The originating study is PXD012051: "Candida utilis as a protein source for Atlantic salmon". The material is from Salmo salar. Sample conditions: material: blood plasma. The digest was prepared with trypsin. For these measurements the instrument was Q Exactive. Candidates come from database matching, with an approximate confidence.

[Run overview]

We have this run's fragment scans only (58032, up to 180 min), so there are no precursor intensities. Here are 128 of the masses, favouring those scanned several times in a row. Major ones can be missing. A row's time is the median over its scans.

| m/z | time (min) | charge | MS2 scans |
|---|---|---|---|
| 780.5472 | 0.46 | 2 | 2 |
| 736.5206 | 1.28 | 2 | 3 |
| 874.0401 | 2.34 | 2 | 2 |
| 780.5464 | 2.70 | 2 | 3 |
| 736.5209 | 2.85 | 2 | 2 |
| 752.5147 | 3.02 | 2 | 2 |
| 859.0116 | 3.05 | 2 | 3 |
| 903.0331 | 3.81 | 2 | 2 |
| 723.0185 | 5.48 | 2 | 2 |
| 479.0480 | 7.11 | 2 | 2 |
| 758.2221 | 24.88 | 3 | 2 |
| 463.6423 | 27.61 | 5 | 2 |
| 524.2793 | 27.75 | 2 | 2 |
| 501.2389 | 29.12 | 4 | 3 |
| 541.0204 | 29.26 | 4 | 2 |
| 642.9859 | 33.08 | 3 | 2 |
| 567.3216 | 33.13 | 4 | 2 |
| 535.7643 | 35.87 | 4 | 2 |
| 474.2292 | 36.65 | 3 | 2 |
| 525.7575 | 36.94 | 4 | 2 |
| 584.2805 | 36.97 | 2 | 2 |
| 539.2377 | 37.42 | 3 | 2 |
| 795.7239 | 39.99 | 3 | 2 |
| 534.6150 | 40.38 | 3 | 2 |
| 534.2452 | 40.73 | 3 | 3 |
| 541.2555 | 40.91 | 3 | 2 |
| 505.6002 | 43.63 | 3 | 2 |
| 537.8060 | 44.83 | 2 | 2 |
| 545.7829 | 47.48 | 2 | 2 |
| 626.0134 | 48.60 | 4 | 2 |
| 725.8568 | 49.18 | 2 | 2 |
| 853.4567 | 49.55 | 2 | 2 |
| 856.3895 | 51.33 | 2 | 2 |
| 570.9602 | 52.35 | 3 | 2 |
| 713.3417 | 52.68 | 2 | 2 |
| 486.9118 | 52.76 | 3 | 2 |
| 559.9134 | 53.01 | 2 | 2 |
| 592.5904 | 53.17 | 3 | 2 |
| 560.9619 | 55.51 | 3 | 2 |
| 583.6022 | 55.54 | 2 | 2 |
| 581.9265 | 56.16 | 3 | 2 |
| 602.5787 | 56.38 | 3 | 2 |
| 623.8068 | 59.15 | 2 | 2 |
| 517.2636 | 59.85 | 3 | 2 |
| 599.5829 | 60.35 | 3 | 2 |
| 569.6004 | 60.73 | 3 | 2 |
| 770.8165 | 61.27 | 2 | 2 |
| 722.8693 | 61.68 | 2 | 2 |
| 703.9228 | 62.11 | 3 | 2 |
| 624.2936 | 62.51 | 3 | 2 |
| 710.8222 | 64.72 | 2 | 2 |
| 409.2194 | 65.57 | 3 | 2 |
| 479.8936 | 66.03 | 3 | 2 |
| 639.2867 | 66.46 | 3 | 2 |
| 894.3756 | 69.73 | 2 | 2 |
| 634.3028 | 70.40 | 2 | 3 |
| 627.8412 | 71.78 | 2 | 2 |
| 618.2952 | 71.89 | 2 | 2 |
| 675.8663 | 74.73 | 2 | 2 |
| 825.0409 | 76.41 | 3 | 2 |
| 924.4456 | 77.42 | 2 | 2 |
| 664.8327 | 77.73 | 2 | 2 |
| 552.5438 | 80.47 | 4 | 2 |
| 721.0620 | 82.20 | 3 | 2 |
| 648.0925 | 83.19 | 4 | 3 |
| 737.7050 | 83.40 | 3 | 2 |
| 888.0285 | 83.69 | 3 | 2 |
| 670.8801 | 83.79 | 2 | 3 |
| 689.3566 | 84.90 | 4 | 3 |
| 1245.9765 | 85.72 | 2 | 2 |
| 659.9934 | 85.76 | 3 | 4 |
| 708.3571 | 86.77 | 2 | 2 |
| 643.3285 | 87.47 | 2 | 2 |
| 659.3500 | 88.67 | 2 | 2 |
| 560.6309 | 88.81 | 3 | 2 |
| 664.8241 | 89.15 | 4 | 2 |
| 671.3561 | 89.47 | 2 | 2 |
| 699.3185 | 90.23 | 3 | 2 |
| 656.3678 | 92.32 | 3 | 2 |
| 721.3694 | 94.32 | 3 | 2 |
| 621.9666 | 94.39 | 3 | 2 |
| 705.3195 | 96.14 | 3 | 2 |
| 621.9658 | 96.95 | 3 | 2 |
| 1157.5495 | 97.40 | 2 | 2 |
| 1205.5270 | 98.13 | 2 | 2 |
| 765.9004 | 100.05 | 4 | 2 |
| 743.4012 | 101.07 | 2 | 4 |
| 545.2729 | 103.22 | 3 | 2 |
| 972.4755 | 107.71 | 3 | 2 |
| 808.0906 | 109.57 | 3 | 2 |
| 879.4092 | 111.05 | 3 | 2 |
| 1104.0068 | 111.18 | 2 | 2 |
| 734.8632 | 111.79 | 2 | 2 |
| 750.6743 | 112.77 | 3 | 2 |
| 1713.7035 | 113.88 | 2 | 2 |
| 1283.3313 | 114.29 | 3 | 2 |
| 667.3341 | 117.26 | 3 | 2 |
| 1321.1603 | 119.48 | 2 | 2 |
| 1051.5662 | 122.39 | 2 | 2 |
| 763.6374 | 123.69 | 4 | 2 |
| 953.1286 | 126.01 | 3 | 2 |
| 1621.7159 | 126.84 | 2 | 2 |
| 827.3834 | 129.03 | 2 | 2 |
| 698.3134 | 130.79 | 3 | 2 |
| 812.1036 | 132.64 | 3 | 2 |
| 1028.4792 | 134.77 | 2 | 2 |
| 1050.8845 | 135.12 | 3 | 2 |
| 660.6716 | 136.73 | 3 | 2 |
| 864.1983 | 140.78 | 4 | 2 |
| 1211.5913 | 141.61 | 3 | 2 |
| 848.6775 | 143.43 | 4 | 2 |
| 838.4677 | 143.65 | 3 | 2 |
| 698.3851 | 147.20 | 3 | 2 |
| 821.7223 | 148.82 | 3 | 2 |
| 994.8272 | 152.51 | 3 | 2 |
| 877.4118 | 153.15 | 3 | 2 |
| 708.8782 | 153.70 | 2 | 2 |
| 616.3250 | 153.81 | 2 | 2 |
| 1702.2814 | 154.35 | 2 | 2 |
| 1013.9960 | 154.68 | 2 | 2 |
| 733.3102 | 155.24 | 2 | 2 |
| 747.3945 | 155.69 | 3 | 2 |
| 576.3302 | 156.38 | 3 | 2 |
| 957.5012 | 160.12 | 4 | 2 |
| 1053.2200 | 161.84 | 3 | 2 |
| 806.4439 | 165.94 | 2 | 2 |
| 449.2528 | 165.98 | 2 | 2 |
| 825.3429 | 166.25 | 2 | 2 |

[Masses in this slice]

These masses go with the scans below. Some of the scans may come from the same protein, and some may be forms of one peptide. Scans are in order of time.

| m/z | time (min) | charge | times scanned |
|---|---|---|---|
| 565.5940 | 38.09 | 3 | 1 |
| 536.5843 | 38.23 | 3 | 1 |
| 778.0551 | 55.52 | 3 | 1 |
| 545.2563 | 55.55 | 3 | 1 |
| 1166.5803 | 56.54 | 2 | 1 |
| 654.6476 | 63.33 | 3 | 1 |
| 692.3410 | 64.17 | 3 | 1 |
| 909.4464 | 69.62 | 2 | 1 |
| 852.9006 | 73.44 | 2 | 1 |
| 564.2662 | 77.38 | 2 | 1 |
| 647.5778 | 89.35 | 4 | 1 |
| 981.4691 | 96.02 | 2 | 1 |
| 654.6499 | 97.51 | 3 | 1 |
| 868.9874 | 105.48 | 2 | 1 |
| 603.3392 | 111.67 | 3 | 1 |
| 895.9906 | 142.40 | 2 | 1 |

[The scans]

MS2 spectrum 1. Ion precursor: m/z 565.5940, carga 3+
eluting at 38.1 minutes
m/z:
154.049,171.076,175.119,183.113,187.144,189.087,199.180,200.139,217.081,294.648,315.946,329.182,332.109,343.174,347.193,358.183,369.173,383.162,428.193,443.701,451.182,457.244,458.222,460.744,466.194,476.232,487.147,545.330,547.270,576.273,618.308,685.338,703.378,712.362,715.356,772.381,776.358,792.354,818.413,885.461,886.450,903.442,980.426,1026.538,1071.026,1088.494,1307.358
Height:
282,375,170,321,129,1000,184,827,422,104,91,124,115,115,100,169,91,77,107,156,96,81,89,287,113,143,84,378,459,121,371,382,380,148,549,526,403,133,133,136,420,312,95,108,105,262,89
Suggested sequence: SEDFKGQMGPAAEEAK, almost certain, 99%
Protein: Apolipoprotein A-I isoform X1 (LOC100136573, A0A1S3NQ06)
Peak assignments: a2+ = 189.087 | y2-H2O+ = 200.139 | b2+ = 217.081 | y3-H2O+ = 329.182 | b3+ = 332.109 | y3+ = 347.193 | y7++ = 358.183 | internal-PAAE = 369.173 | y9-NH3++ = 443.701 | y4-H2O+ = 458.222 | y4+ = 476.232 | y5+ = 547.270 | y6+ = 618.308 | y7+ = 715.356 | y8+ = 772.381 | b7+ = 792.354 | b9+ = 980.426 | y11+ = 1088.494

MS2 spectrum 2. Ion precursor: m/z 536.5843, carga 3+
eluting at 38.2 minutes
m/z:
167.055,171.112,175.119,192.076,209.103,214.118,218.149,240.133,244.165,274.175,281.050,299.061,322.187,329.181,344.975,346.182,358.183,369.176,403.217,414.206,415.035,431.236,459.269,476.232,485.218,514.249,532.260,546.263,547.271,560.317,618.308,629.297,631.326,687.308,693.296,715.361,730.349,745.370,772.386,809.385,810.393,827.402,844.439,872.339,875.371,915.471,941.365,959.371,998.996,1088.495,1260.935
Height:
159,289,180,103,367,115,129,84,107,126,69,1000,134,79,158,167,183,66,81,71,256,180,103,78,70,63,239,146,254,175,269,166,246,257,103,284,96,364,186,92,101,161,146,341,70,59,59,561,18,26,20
Against scan 1, this peptide measures about 87.03 Da lighter. Recurring here: that scan's y4+, y5+, y6+, y7+, y7++, y8+ and y11+.
Suggested sequence: EDFKGQMGPAAEEAK, almost certain, 99%
Protein: Apolipoprotein A-I isoform X1 (LOC100136573, A0A1S3NQ06)
Peak assignments: y2+ = 218.149 | internal-PAA = 240.133 | y3-H2O+ = 329.181 | y7++ = 358.183 | internal-PAAE = 369.176 | y4+ = 476.232 | y5+ = 547.271 | y6+ = 618.308 | b6-H2O+ = 687.308 | y7+ = 715.361 | y8+ = 772.386 | b8-H2O+ = 875.371 | y11+ = 1088.495

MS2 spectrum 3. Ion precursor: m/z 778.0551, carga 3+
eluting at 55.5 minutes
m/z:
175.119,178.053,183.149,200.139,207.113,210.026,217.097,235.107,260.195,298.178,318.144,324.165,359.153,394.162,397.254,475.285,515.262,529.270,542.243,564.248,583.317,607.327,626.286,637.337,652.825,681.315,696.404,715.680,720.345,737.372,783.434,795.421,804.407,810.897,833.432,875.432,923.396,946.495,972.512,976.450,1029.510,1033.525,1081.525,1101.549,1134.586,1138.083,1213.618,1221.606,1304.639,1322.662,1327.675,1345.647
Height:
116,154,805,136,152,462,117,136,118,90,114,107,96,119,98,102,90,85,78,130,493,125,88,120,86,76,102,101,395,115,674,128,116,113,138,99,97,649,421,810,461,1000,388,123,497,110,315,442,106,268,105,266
Suggested sequence: VAPLSEDFKGQMGPAAEEAKQ(deam)K, highly likely, 85%
Protein: Apolipoprotein A-I isoform X1 (LOC100136573, A0A1S3NQ06)
Peak assignments: y4+ = 475.285 | y10++ = 515.262 | internal-PLSED = 542.243 | b14-H2O++ = 720.345 | y14++ = 737.372 | y7+ = 804.407 | y15++ = 810.897 | y8+ = 875.432 | y9+ = 972.512 | y18++ = 976.450 | y10+ = 1029.510 | y20++ = 1081.525 | y13+ = 1345.647

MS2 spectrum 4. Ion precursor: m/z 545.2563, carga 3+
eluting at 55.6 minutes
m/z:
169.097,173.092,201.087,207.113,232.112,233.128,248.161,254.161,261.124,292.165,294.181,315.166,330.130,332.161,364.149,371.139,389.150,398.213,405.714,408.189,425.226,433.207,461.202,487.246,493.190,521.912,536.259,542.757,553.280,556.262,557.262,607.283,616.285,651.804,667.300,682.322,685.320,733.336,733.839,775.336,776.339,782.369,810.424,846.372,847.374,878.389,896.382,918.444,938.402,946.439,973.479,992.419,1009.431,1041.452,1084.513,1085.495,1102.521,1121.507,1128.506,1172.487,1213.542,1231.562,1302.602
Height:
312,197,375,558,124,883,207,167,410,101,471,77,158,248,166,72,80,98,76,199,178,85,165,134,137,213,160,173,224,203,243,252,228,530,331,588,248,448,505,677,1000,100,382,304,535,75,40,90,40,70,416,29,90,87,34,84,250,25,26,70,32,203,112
Suggested sequence: APYAEEYKEQMFK, almost certain, 99%
Protein: Apolipoprotein A-I isoform X1 (LOC100136573, A0A1S3NQ06)
Peak assignments: b2+ = 169.097 | y2+ = 294.181 | internal-AEE = 330.130 | b3+ = 332.161 | internal-YAE = 364.149 | internal-EQM-H2O = 371.139 | internal-EQM = 389.150 | y6++ = 405.714 | y3+ = 425.226 | internal-PYAE = 461.202 | y7++ = 487.246 | internal-YAEE = 493.190 | y4-NH3+ = 536.259 | y8-H2O++ = 542.757 | y4+ = 553.280 | y9-H2O++ = 607.283 | y9++ = 616.285 | y10++ = 651.804 | y5+ = 682.322 | y11++ = 733.336 | y11++ 13C = 733.839 | y6+ = 810.424 | y7+ = 973.479 | y8-H2O+ = 1084.513 | y8-NH3+ = 1085.495 | y8+ = 1102.521 | y9+ = 1231.562 | y10+ = 1302.602

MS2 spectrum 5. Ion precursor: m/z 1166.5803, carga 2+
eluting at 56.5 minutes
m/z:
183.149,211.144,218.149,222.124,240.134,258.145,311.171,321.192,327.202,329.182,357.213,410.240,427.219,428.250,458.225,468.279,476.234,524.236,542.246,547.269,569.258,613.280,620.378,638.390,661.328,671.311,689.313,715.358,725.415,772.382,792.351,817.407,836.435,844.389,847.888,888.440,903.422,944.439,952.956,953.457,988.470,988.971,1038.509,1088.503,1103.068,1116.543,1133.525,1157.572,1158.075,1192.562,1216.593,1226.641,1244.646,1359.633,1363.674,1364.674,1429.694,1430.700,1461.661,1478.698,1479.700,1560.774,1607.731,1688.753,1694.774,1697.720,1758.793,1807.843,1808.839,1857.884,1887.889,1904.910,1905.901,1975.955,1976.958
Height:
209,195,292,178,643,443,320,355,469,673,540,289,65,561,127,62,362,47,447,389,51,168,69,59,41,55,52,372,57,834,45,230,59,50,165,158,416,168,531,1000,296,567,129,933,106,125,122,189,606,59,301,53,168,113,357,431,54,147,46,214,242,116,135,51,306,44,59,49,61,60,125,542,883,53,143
Against scan 1, this peptide measures about 637.39 Da heavier. The peaks in common include that scan's y4+, y5+, y7+, y8+ and y11+.
Suggested sequence: EKVAPLSEDFKGQMGPAAEEAK, almost certain, 99%
Protein: Apolipoprotein A-I isoform X1 (LOC100136573, A0A1S3NQ06)
Peak assignments: internal-PL-CO = 183.149 | internal-PL = 211.144 | y2+ = 218.149 | b2-H2O+ = 240.134 | b2+ = 258.145 | y3-H2O+ = 329.182 | b3+ = 357.213 | b4-H2O+ = 410.240 | internal-PLSE = 427.219 | b4+ = 428.250 | y4-H2O+ = 458.225 | y4+ = 476.234 | internal-PLSED = 542.246 | y5+ = 547.269 | internal-PAAEEA = 569.258 | b6-H2O+ = 620.378 | b6+ = 638.390 | internal-PLSEDF = 689.313 | y7+ = 715.358 | b7+ = 725.415 | y8+ = 772.382 | b8-H2O+ = 836.435 | y16++ = 847.888 | y9+ = 903.422 | y18-NH3++ = 944.439 | y18++ = 952.956 | y18++ 13C = 953.457 | y19++ = 988.470 | y19++ 13C = 988.971 | y11+ = 1088.503 | b10+ = 1116.543 | precursor-H2O++ = 1157.572 | precursor-NH3++ = 1158.075 | y12+ = 1216.593 | b11-H2O+ = 1226.641 | b11+ = 1244.646 | y13+ = 1363.674 | y13+ 13C = 1364.674 | y14-NH3+ = 1461.661 | y14+ = 1478.698 | y14+ 13C = 1479.700 | b14+ = 1560.774 | y15+ = 1607.731 | y16+ = 1694.774 | y17+ = 1807.843 | y17+ 13C = 1808.839 | y18-NH3+ = 1887.889 | y18+ = 1904.910 | y18+ 13C = 1905.901 | y19+ = 1975.955

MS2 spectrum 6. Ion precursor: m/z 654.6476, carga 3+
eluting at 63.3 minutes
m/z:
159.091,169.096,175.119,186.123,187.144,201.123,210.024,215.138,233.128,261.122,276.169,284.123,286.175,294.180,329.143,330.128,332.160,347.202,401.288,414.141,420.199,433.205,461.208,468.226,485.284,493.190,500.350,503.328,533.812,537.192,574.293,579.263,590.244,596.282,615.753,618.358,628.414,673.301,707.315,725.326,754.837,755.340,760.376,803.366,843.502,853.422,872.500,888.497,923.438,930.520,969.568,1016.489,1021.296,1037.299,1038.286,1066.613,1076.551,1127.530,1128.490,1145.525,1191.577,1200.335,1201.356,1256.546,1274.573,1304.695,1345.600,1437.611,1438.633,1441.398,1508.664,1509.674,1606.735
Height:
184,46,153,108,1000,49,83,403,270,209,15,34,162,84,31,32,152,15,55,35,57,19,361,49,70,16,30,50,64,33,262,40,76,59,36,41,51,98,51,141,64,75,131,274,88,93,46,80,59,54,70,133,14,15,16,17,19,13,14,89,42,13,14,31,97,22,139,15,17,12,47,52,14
Suggested sequence: no confident match

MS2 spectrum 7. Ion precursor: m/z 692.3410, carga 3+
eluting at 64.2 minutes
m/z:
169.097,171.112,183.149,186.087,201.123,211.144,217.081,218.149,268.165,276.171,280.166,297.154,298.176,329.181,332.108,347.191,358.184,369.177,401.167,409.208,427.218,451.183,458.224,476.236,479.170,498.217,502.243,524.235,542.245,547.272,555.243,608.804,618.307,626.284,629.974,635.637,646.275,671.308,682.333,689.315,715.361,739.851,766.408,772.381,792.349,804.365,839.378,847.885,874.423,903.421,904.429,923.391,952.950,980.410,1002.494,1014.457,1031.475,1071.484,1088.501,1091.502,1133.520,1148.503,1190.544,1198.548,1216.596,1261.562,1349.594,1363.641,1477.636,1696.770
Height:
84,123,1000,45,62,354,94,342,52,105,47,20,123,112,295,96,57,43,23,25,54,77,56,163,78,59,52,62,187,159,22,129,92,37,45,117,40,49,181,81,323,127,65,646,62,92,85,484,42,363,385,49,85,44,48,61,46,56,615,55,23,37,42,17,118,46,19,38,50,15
Against scan 5, this peptide measures about 257.14 Da lighter. Recurring here: scan 5's y5+, y7+, y8+, y9+, y11+, y12+, y16++ and y18++.
Suggested sequence: VAPLSEDFKGQMGPAAEEAK, almost certain, 99%
Protein: Apolipoprotein A-I isoform X1 (LOC100136573, A0A1S3NQ06)
Peak assignments: internal-AP = 169.097 | b2+ = 171.112 | internal-PL-CO = 183.149 | internal-GQ = 186.087 | y2-NH3+ = 201.123 | internal-PL = 211.144 | internal-SE = 217.081 | y2+ = 218.149 | b3+ = 268.165 | internal-FK = 276.171 | internal-PLS-H2O = 280.166 | internal-GPAA = 297.154 | internal-PLS = 298.176 | y3-H2O+ = 329.181 | internal-SED = 332.108 | y3+ = 347.191 | y7++ = 358.184 | internal-PAAE = 369.177 | internal-AAEE = 401.167 | internal-PLSE = 427.218 | y4-H2O+ = 458.224 | y4+ = 476.236 | internal-PAAEE = 498.217 | internal-PLSED = 542.245 | y5+ = 547.272 | y12++ = 608.804 | y6+ = 618.307 | y18+++ = 635.637 | y13++ = 682.333 | internal-PLSEDF = 689.315 | y7+ = 715.361 | y14++ = 739.851 | y8+ = 772.381 | y15++ = 804.365 | y16-NH3++ = 839.378 | y16++ = 847.885 | y9+ = 903.421 | y17++ = 904.429 | y18++ = 952.950 | y10-NH3+ = 1014.457 | y10+ = 1031.475 | y11-NH3+ = 1071.484 | y11+ = 1088.501 | y12+ = 1216.596

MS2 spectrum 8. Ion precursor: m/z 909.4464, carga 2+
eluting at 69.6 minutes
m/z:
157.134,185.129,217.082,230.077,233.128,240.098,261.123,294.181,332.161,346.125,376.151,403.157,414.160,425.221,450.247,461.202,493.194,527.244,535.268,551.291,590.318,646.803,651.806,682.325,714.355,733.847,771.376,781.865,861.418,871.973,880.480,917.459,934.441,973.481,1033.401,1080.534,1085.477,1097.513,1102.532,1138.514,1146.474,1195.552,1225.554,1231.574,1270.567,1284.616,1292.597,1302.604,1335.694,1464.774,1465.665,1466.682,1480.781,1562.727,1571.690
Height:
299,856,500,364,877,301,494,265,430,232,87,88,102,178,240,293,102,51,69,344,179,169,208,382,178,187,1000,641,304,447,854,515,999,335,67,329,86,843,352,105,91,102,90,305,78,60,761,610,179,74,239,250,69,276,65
Compared with scan 4, the neutral mass is about 184.13 Da heavier. The peaks in common include scan 4's y2+, y3+, y5+, y7+, y8+, y9+, y10+ and y10++.
Suggested sequence: LAAPYAEEYKEQMFK, almost certain, 99%
Protein: Apolipoprotein A-I isoform X1 (LOC100136573, A0A1S3NQ06)
Peak assignments: a2+ = 157.134 | b2+ = 185.129 | y2+ = 294.181 | internal-APY = 332.161 | y3+ = 425.221 | internal-PYAE = 461.202 | internal-YAEE = 493.194 | y4-H2O+ = 535.268 | y10++ = 651.806 | y5+ = 682.325 | y12++ = 781.865 | y7+ = 973.481 | y8+ = 1102.532 | y9+ = 1231.574 | y10+ = 1302.604 | y11+ = 1465.665 | y12+ = 1562.727

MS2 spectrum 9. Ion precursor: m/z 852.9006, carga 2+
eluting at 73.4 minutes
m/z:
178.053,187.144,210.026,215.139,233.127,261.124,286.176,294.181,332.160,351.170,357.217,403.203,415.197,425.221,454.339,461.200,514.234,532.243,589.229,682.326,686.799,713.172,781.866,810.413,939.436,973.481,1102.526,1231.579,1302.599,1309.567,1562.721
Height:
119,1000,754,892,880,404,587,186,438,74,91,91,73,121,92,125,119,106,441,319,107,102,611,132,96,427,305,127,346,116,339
Relative to scan 4, this peptide measures about 71.04 Da heavier. Shared peaks include that scan's y2+, y3+, y5+, y6+, y7+, y8+, y9+ and y10+. Moved by the same mass: scan 4's b3+ to 403.203 (b4+ here).
Suggested sequence: AAPYAEEYKEQMFK, almost certain, 99%
Protein: Apolipoprotein A-I isoform X1 (LOC100136573, A0A1S3NQ06)
Peak assignments: y2+ = 294.181 | internal-APY = 332.160 | b4+ = 403.203 | y3+ = 425.221 | internal-PYAE = 461.200 | y5+ = 682.326 | y12++ = 781.866 | y6+ = 810.413 | y7+ = 973.481 | y8+ = 1102.526 | y9+ = 1231.579 | y10+ = 1302.599 | y12+ = 1562.721

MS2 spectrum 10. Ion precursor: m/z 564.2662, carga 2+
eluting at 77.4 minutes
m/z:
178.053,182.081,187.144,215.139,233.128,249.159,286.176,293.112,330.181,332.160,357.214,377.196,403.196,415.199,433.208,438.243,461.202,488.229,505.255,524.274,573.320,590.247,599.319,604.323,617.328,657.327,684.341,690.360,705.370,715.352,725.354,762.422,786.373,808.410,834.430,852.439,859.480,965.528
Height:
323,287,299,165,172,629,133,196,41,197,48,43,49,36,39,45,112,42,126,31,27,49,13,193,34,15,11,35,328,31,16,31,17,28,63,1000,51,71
Suggested sequence: TLAAPYAEEY, almost certain, 99%
Protein: Apolipoprotein A-I isoform X1 (LOC100136573, A0A1S3NQ06)
Peak assignments: y1+ = 182.081 | a2+ = 187.144 | b2+ = 215.139 | b3+ = 286.176 | y2-H2O+ = 293.112 | internal-APY = 332.160 | b4+ = 357.214 | internal-AAPY = 403.196 | internal-PYAE = 461.202 | internal-PYAEE = 590.247 | b6-H2O+ = 599.319 | b6+ = 617.328

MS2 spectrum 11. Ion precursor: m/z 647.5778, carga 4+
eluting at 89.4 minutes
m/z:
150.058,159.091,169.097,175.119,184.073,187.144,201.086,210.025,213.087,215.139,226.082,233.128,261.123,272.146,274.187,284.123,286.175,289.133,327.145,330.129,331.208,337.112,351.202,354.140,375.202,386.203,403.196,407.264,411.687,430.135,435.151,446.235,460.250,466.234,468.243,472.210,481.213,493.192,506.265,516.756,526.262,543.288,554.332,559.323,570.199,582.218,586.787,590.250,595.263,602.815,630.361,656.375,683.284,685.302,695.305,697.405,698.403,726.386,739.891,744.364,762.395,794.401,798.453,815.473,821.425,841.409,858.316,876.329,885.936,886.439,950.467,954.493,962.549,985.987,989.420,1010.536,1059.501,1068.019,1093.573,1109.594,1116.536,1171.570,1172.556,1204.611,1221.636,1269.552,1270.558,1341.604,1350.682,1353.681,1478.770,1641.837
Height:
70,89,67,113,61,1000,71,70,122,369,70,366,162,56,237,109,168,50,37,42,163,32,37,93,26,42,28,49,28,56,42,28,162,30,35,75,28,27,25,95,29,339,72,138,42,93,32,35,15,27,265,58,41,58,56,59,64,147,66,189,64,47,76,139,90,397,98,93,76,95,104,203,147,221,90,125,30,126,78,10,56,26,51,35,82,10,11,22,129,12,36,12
Relative to scan 10, this peptide measures about 1459.76 Da heavier. Shared peaks include that scan's b2+ and b3+. Shifted by that mass: that scan's y1+ to 1641.837 (y13+ here).
Suggested sequence: TLAAPYAEEYKEQMFK(cam)AVGEVR, highly likely, 90%
Protein: Apolipoprotein A-I isoform X1 (LOC100136573, A0A1S3NQ06)
Peak assignments: internal-AP = 169.097 | y1+ = 175.119 | a2+ = 187.144 | internal-AE = 201.086 | b2+ = 215.139 | internal-PY-CO = 233.128 | internal-PY = 261.123 | y2+ = 274.187 | b3+ = 286.175 | internal-AEE = 330.129 | y3-NH3+ = 386.203 | internal-AAPY = 403.196 | y4+ = 460.250 | internal-YAEE = 493.192 | y5+ = 559.323 | y10-NH3++ = 602.815 | y6+ = 630.361 | y12++ = 739.891 | y18+++ = 744.364 | y7-NH3+ = 798.453 | y7+ = 815.473 | y13++ = 821.425 | y14++ = 885.936 | y14++ 13C = 886.439 | y15++ = 950.467 | y8+ = 962.549 | y16++ = 985.987 | y9+ = 1093.573 | y10-NH3+ = 1204.611 | y10+ = 1221.636 | y11+ = 1350.682 | y12+ = 1478.770 | y13+ = 1641.837

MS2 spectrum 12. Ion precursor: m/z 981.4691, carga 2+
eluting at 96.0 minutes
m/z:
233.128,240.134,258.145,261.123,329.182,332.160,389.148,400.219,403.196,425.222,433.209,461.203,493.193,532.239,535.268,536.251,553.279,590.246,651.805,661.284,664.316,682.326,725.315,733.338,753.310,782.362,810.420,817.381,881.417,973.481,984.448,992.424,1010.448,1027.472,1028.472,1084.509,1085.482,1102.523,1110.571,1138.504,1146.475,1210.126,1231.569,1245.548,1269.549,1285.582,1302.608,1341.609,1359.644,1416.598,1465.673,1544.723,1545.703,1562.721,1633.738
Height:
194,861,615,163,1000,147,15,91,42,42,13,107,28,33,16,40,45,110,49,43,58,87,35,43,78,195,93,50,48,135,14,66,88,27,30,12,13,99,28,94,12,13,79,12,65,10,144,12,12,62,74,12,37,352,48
Compared with scan 8, this peptide measures about 144.05 Da heavier. Recurring here: that scan's y5+, y7+, y8+, y9+, y10+, y10++, y11+ and y12+. Moved by the same mass: scan 8's b2+ to 329.182 (b3+ here).
Suggested sequence: (carb)-TLAAPYAEEYKEQMFK, highly likely, 90%
Protein: Apolipoprotein A-I isoform X1 (LOC100136573, A0A1S3NQ06)
Peak assignments: internal-PY-CO = 233.128 | b2-H2O+ = 240.134 | b2+ = 258.145 | internal-PY = 261.123 | b3+ = 329.182 | internal-APY = 332.160 | internal-EQM = 389.148 | b4+ = 400.219 | internal-AAPY = 403.196 | y3+ = 425.222 | internal-PYAE = 461.203 | internal-YAEE = 493.193 | y4-H2O+ = 535.268 | y4-NH3+ = 536.251 | y4+ = 553.279 | internal-PYAEE = 590.246 | y10++ = 651.805 | y5-H2O+ = 664.316 | y5+ = 682.326 | y11++ = 733.338 | internal-PYAEEY = 753.310 | y6+ = 810.420 | y13++ = 817.381 | y7+ = 973.481 | y8-H2O+ = 1084.509 | y8+ = 1102.523 | y9+ = 1231.569 | y10-NH3+ = 1285.582 | y10+ = 1302.608 | y11+ = 1465.673 | y12-H2O+ = 1544.723 | y12-NH3+ = 1545.703 | y12+ = 1562.721

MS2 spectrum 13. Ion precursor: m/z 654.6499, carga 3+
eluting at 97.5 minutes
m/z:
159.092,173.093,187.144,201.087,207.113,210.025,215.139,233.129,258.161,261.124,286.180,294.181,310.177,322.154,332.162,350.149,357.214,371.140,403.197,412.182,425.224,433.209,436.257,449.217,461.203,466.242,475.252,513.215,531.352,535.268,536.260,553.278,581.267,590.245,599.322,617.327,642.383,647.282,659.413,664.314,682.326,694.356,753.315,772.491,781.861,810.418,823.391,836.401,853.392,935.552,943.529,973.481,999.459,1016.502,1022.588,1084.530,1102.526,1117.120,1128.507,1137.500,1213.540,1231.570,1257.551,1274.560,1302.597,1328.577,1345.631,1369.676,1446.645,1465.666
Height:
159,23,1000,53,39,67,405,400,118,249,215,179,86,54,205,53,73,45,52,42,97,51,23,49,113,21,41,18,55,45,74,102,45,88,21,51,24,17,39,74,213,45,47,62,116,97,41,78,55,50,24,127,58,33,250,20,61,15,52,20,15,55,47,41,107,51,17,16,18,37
Suggested sequence: not identified

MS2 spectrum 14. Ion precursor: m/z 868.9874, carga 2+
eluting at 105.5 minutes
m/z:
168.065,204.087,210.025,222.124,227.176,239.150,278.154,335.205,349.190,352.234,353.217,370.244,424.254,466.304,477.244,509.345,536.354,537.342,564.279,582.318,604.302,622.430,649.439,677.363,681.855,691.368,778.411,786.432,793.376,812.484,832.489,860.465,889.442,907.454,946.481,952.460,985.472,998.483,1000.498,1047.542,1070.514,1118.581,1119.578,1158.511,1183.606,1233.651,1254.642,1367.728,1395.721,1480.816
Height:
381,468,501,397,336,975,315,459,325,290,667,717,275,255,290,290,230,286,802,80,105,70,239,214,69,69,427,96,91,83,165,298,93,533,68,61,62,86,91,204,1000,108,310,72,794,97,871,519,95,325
Suggested sequence: QKLLALYETISQAMK, almost certain, 99%
Protein: Apolipoprotein A-I isoform X1 (LOC100136573, A0A1S3NQ06)
Peak assignments: internal-LL = 227.176 | b2-H2O+ = 239.150 | y2+ = 278.154 | y3+ = 349.190 | b3-H2O+ = 352.234 | b3-NH3+ = 353.217 | b3+ = 370.244 | b4-NH3+ = 466.304 | y4+ = 477.244 | b5-H2O+ = 536.354 | b5-NH3+ = 537.342 | y5+ = 564.279 | b6-H2O+ = 649.439 | y6+ = 677.363 | y7+ = 778.411 | precursor-NH3++ = 860.465 | y8-H2O+ = 889.442 | y8+ = 907.454 | y9+ = 1070.514 | y10+ = 1183.606 | y11+ = 1254.642 | y12+ = 1367.728 | y13+ = 1480.816

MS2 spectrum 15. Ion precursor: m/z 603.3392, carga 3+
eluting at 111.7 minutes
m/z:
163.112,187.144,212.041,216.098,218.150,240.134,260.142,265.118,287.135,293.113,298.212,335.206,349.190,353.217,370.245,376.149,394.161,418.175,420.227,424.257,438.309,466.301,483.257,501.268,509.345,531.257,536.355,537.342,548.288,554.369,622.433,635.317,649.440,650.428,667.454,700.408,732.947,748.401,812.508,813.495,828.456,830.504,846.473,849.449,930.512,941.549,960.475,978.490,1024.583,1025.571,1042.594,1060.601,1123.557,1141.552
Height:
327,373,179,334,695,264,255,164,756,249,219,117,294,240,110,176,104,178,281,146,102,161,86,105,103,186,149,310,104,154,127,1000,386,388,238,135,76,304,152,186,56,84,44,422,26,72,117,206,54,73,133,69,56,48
Compared with scan 14, this peptide measures about 71.04 Da heavier. Shared peaks include scan 14's b3+. Shifted by that mass: scan 14's y2+ to 349.190 (y3+ here), y3+ to 420.227 (y4+ here), y4+ to 548.288 (y5+ here), y5+ to 635.317 (y6+ here), y6+ to 748.401 (y7+ here).
Suggested sequence: QKLLALYETISQAMKA, almost certain, 99%
Protein: Apolipoprotein A-I isoform X1 (LOC100136573, A0A1S3NQ06)
Peak assignments: internal-SQ = 216.098 | y2+ = 218.150 | b2-NH3+ = 240.134 | internal-MK = 260.142 | internal-YE-CO = 265.118 | internal-SQA = 287.135 | internal-YE = 293.113 | internal-LLA = 298.212 | y3+ = 349.190 | b3-NH3+ = 353.217 | b3+ = 370.245 | internal-YET-H2O = 376.149 | internal-YET = 394.161 | internal-SQAM = 418.175 | y4+ = 420.227 | b4-NH3+ = 466.301 | y5-NH3+ = 531.257 | b5-H2O+ = 536.355 | b5-NH3+ = 537.342 | y5+ = 548.288 | b5+ = 554.369 | y6+ = 635.317 | b6-H2O+ = 649.440 | b6-NH3+ = 650.428 | b6+ = 667.454 | y7+ = 748.401 | b7-H2O+ = 812.508 | b7+ = 830.504 | y8+ = 849.449 | b8-H2O+ = 941.549 | y9-H2O+ = 960.475 | y9+ = 978.490 | b9-H2O+ = 1042.594 | b9+ = 1060.601 | y10+ = 1141.552

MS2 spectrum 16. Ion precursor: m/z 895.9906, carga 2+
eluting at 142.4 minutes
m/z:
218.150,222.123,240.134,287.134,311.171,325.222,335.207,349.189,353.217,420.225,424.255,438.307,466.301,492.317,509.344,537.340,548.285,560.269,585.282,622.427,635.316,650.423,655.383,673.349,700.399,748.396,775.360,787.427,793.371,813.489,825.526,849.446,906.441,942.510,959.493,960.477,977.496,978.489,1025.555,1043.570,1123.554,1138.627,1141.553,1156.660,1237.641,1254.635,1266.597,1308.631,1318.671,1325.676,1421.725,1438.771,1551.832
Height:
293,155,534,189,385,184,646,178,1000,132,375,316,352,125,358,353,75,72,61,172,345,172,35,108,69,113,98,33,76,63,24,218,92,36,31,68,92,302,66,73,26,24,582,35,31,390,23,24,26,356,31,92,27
Relative to scan 15, this peptide measures about 17.03 Da lighter. The peaks in common include scan 15's y3+, y4+, y5+, y6+, y7+, y8+, y9+ and y10+. Moved by the same mass: scan 15's b3+ to 353.217, b5+ to 537.340, b6+ to 650.423, b7+ to 813.489, b9+ to 1043.570.
Suggested sequence: (pyro)-QKLLALYETISQAMKA, almost certain, 99%
Protein: Apolipoprotein A-I isoform X1 (LOC100136573, A0A1S3NQ06)
Peak assignments: y2+ = 218.150 | b2-H2O+ = 222.123 | b2+ = 240.134 | internal-SQA = 287.134 | a3+ = 325.222 | b3-H2O+ = 335.207 | y3+ = 349.189 | b3+ = 353.217 | y4+ = 420.225 | a4+ = 438.307 | b4+ = 466.301 | a5+ = 509.344 | b5+ = 537.340 | y5+ = 548.285 | a6+ = 622.427 | y6+ = 635.316 | b6+ = 650.423 | y7+ = 748.396 | b7+ = 813.489 | y8+ = 849.446 | y9-H2O+ = 960.477 | y9+ = 978.489 | b9-H2O+ = 1025.555 | b9+ = 1043.570 | y10-H2O+ = 1123.554 | y10+ = 1141.553 | b10+ = 1156.660 | y11+ = 1254.635 | y12+ = 1325.676 | y13-NH3+ = 1421.725 | y13+ = 1438.771 | y14+ = 1551.832

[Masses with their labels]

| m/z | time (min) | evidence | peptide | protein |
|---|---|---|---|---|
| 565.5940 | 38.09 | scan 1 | SEDFKGQMGPAAEEAK | Apolipoprotein A-I isoform X1 (A0A1S3NQ06) |
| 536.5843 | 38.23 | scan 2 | EDFKGQMGPAAEEAK | Apolipoprotein A-I isoform X1 (A0A1S3NQ06) |
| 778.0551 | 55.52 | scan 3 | VAPLSEDFKGQMGPAAEEAKQ(deam)K | Apolipoprotein A-I isoform X1 (A0A1S3NQ06) |
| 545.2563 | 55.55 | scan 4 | APYAEEYKEQMFK | Apolipoprotein A-I isoform X1 (A0A1S3NQ06) |
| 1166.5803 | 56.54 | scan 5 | EKVAPLSEDFKGQMGPAAEEAK | Apolipoprotein A-I isoform X1 (A0A1S3NQ06) |
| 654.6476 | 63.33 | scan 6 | unknown | - |
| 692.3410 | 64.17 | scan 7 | VAPLSEDFKGQMGPAAEEAK | Apolipoprotein A-I isoform X1 (A0A1S3NQ06) |
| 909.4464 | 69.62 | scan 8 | LAAPYAEEYKEQMFK | Apolipoprotein A-I isoform X1 (A0A1S3NQ06) |
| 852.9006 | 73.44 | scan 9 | AAPYAEEYKEQMFK | Apolipoprotein A-I isoform X1 (A0A1S3NQ06) |
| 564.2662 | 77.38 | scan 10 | TLAAPYAEEY | Apolipoprotein A-I isoform X1 (A0A1S3NQ06) |
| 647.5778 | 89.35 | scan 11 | TLAAPYAEEYKEQMFK(cam)AVGEVR | Apolipoprotein A-I isoform X1 (A0A1S3NQ06) |
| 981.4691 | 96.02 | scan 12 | (carb)-TLAAPYAEEYKEQMFK | Apolipoprotein A-I isoform X1 (A0A1S3NQ06) |
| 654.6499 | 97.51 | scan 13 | unknown | - |
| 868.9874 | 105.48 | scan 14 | QKLLALYETISQAMK | Apolipoprotein A-I isoform X1 (A0A1S3NQ06) |
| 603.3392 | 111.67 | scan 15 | QKLLALYETISQAMKA | Apolipoprotein A-I isoform X1 (A0A1S3NQ06) |
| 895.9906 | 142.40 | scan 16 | (pyro)-QKLLALYETISQAMKA | Apolipoprotein A-I isoform X1 (A0A1S3NQ06) |

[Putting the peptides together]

- Scans 1, 2, 3, 4, 5, 7, 8, 9, 10, 11, 12, 14, 15 and 16: 13 peptides of Apolipoprotein A-I isoform X1 (LOC100136573, A0A1S3NQ06). These scans cover residues 203-262 of its 262 residues.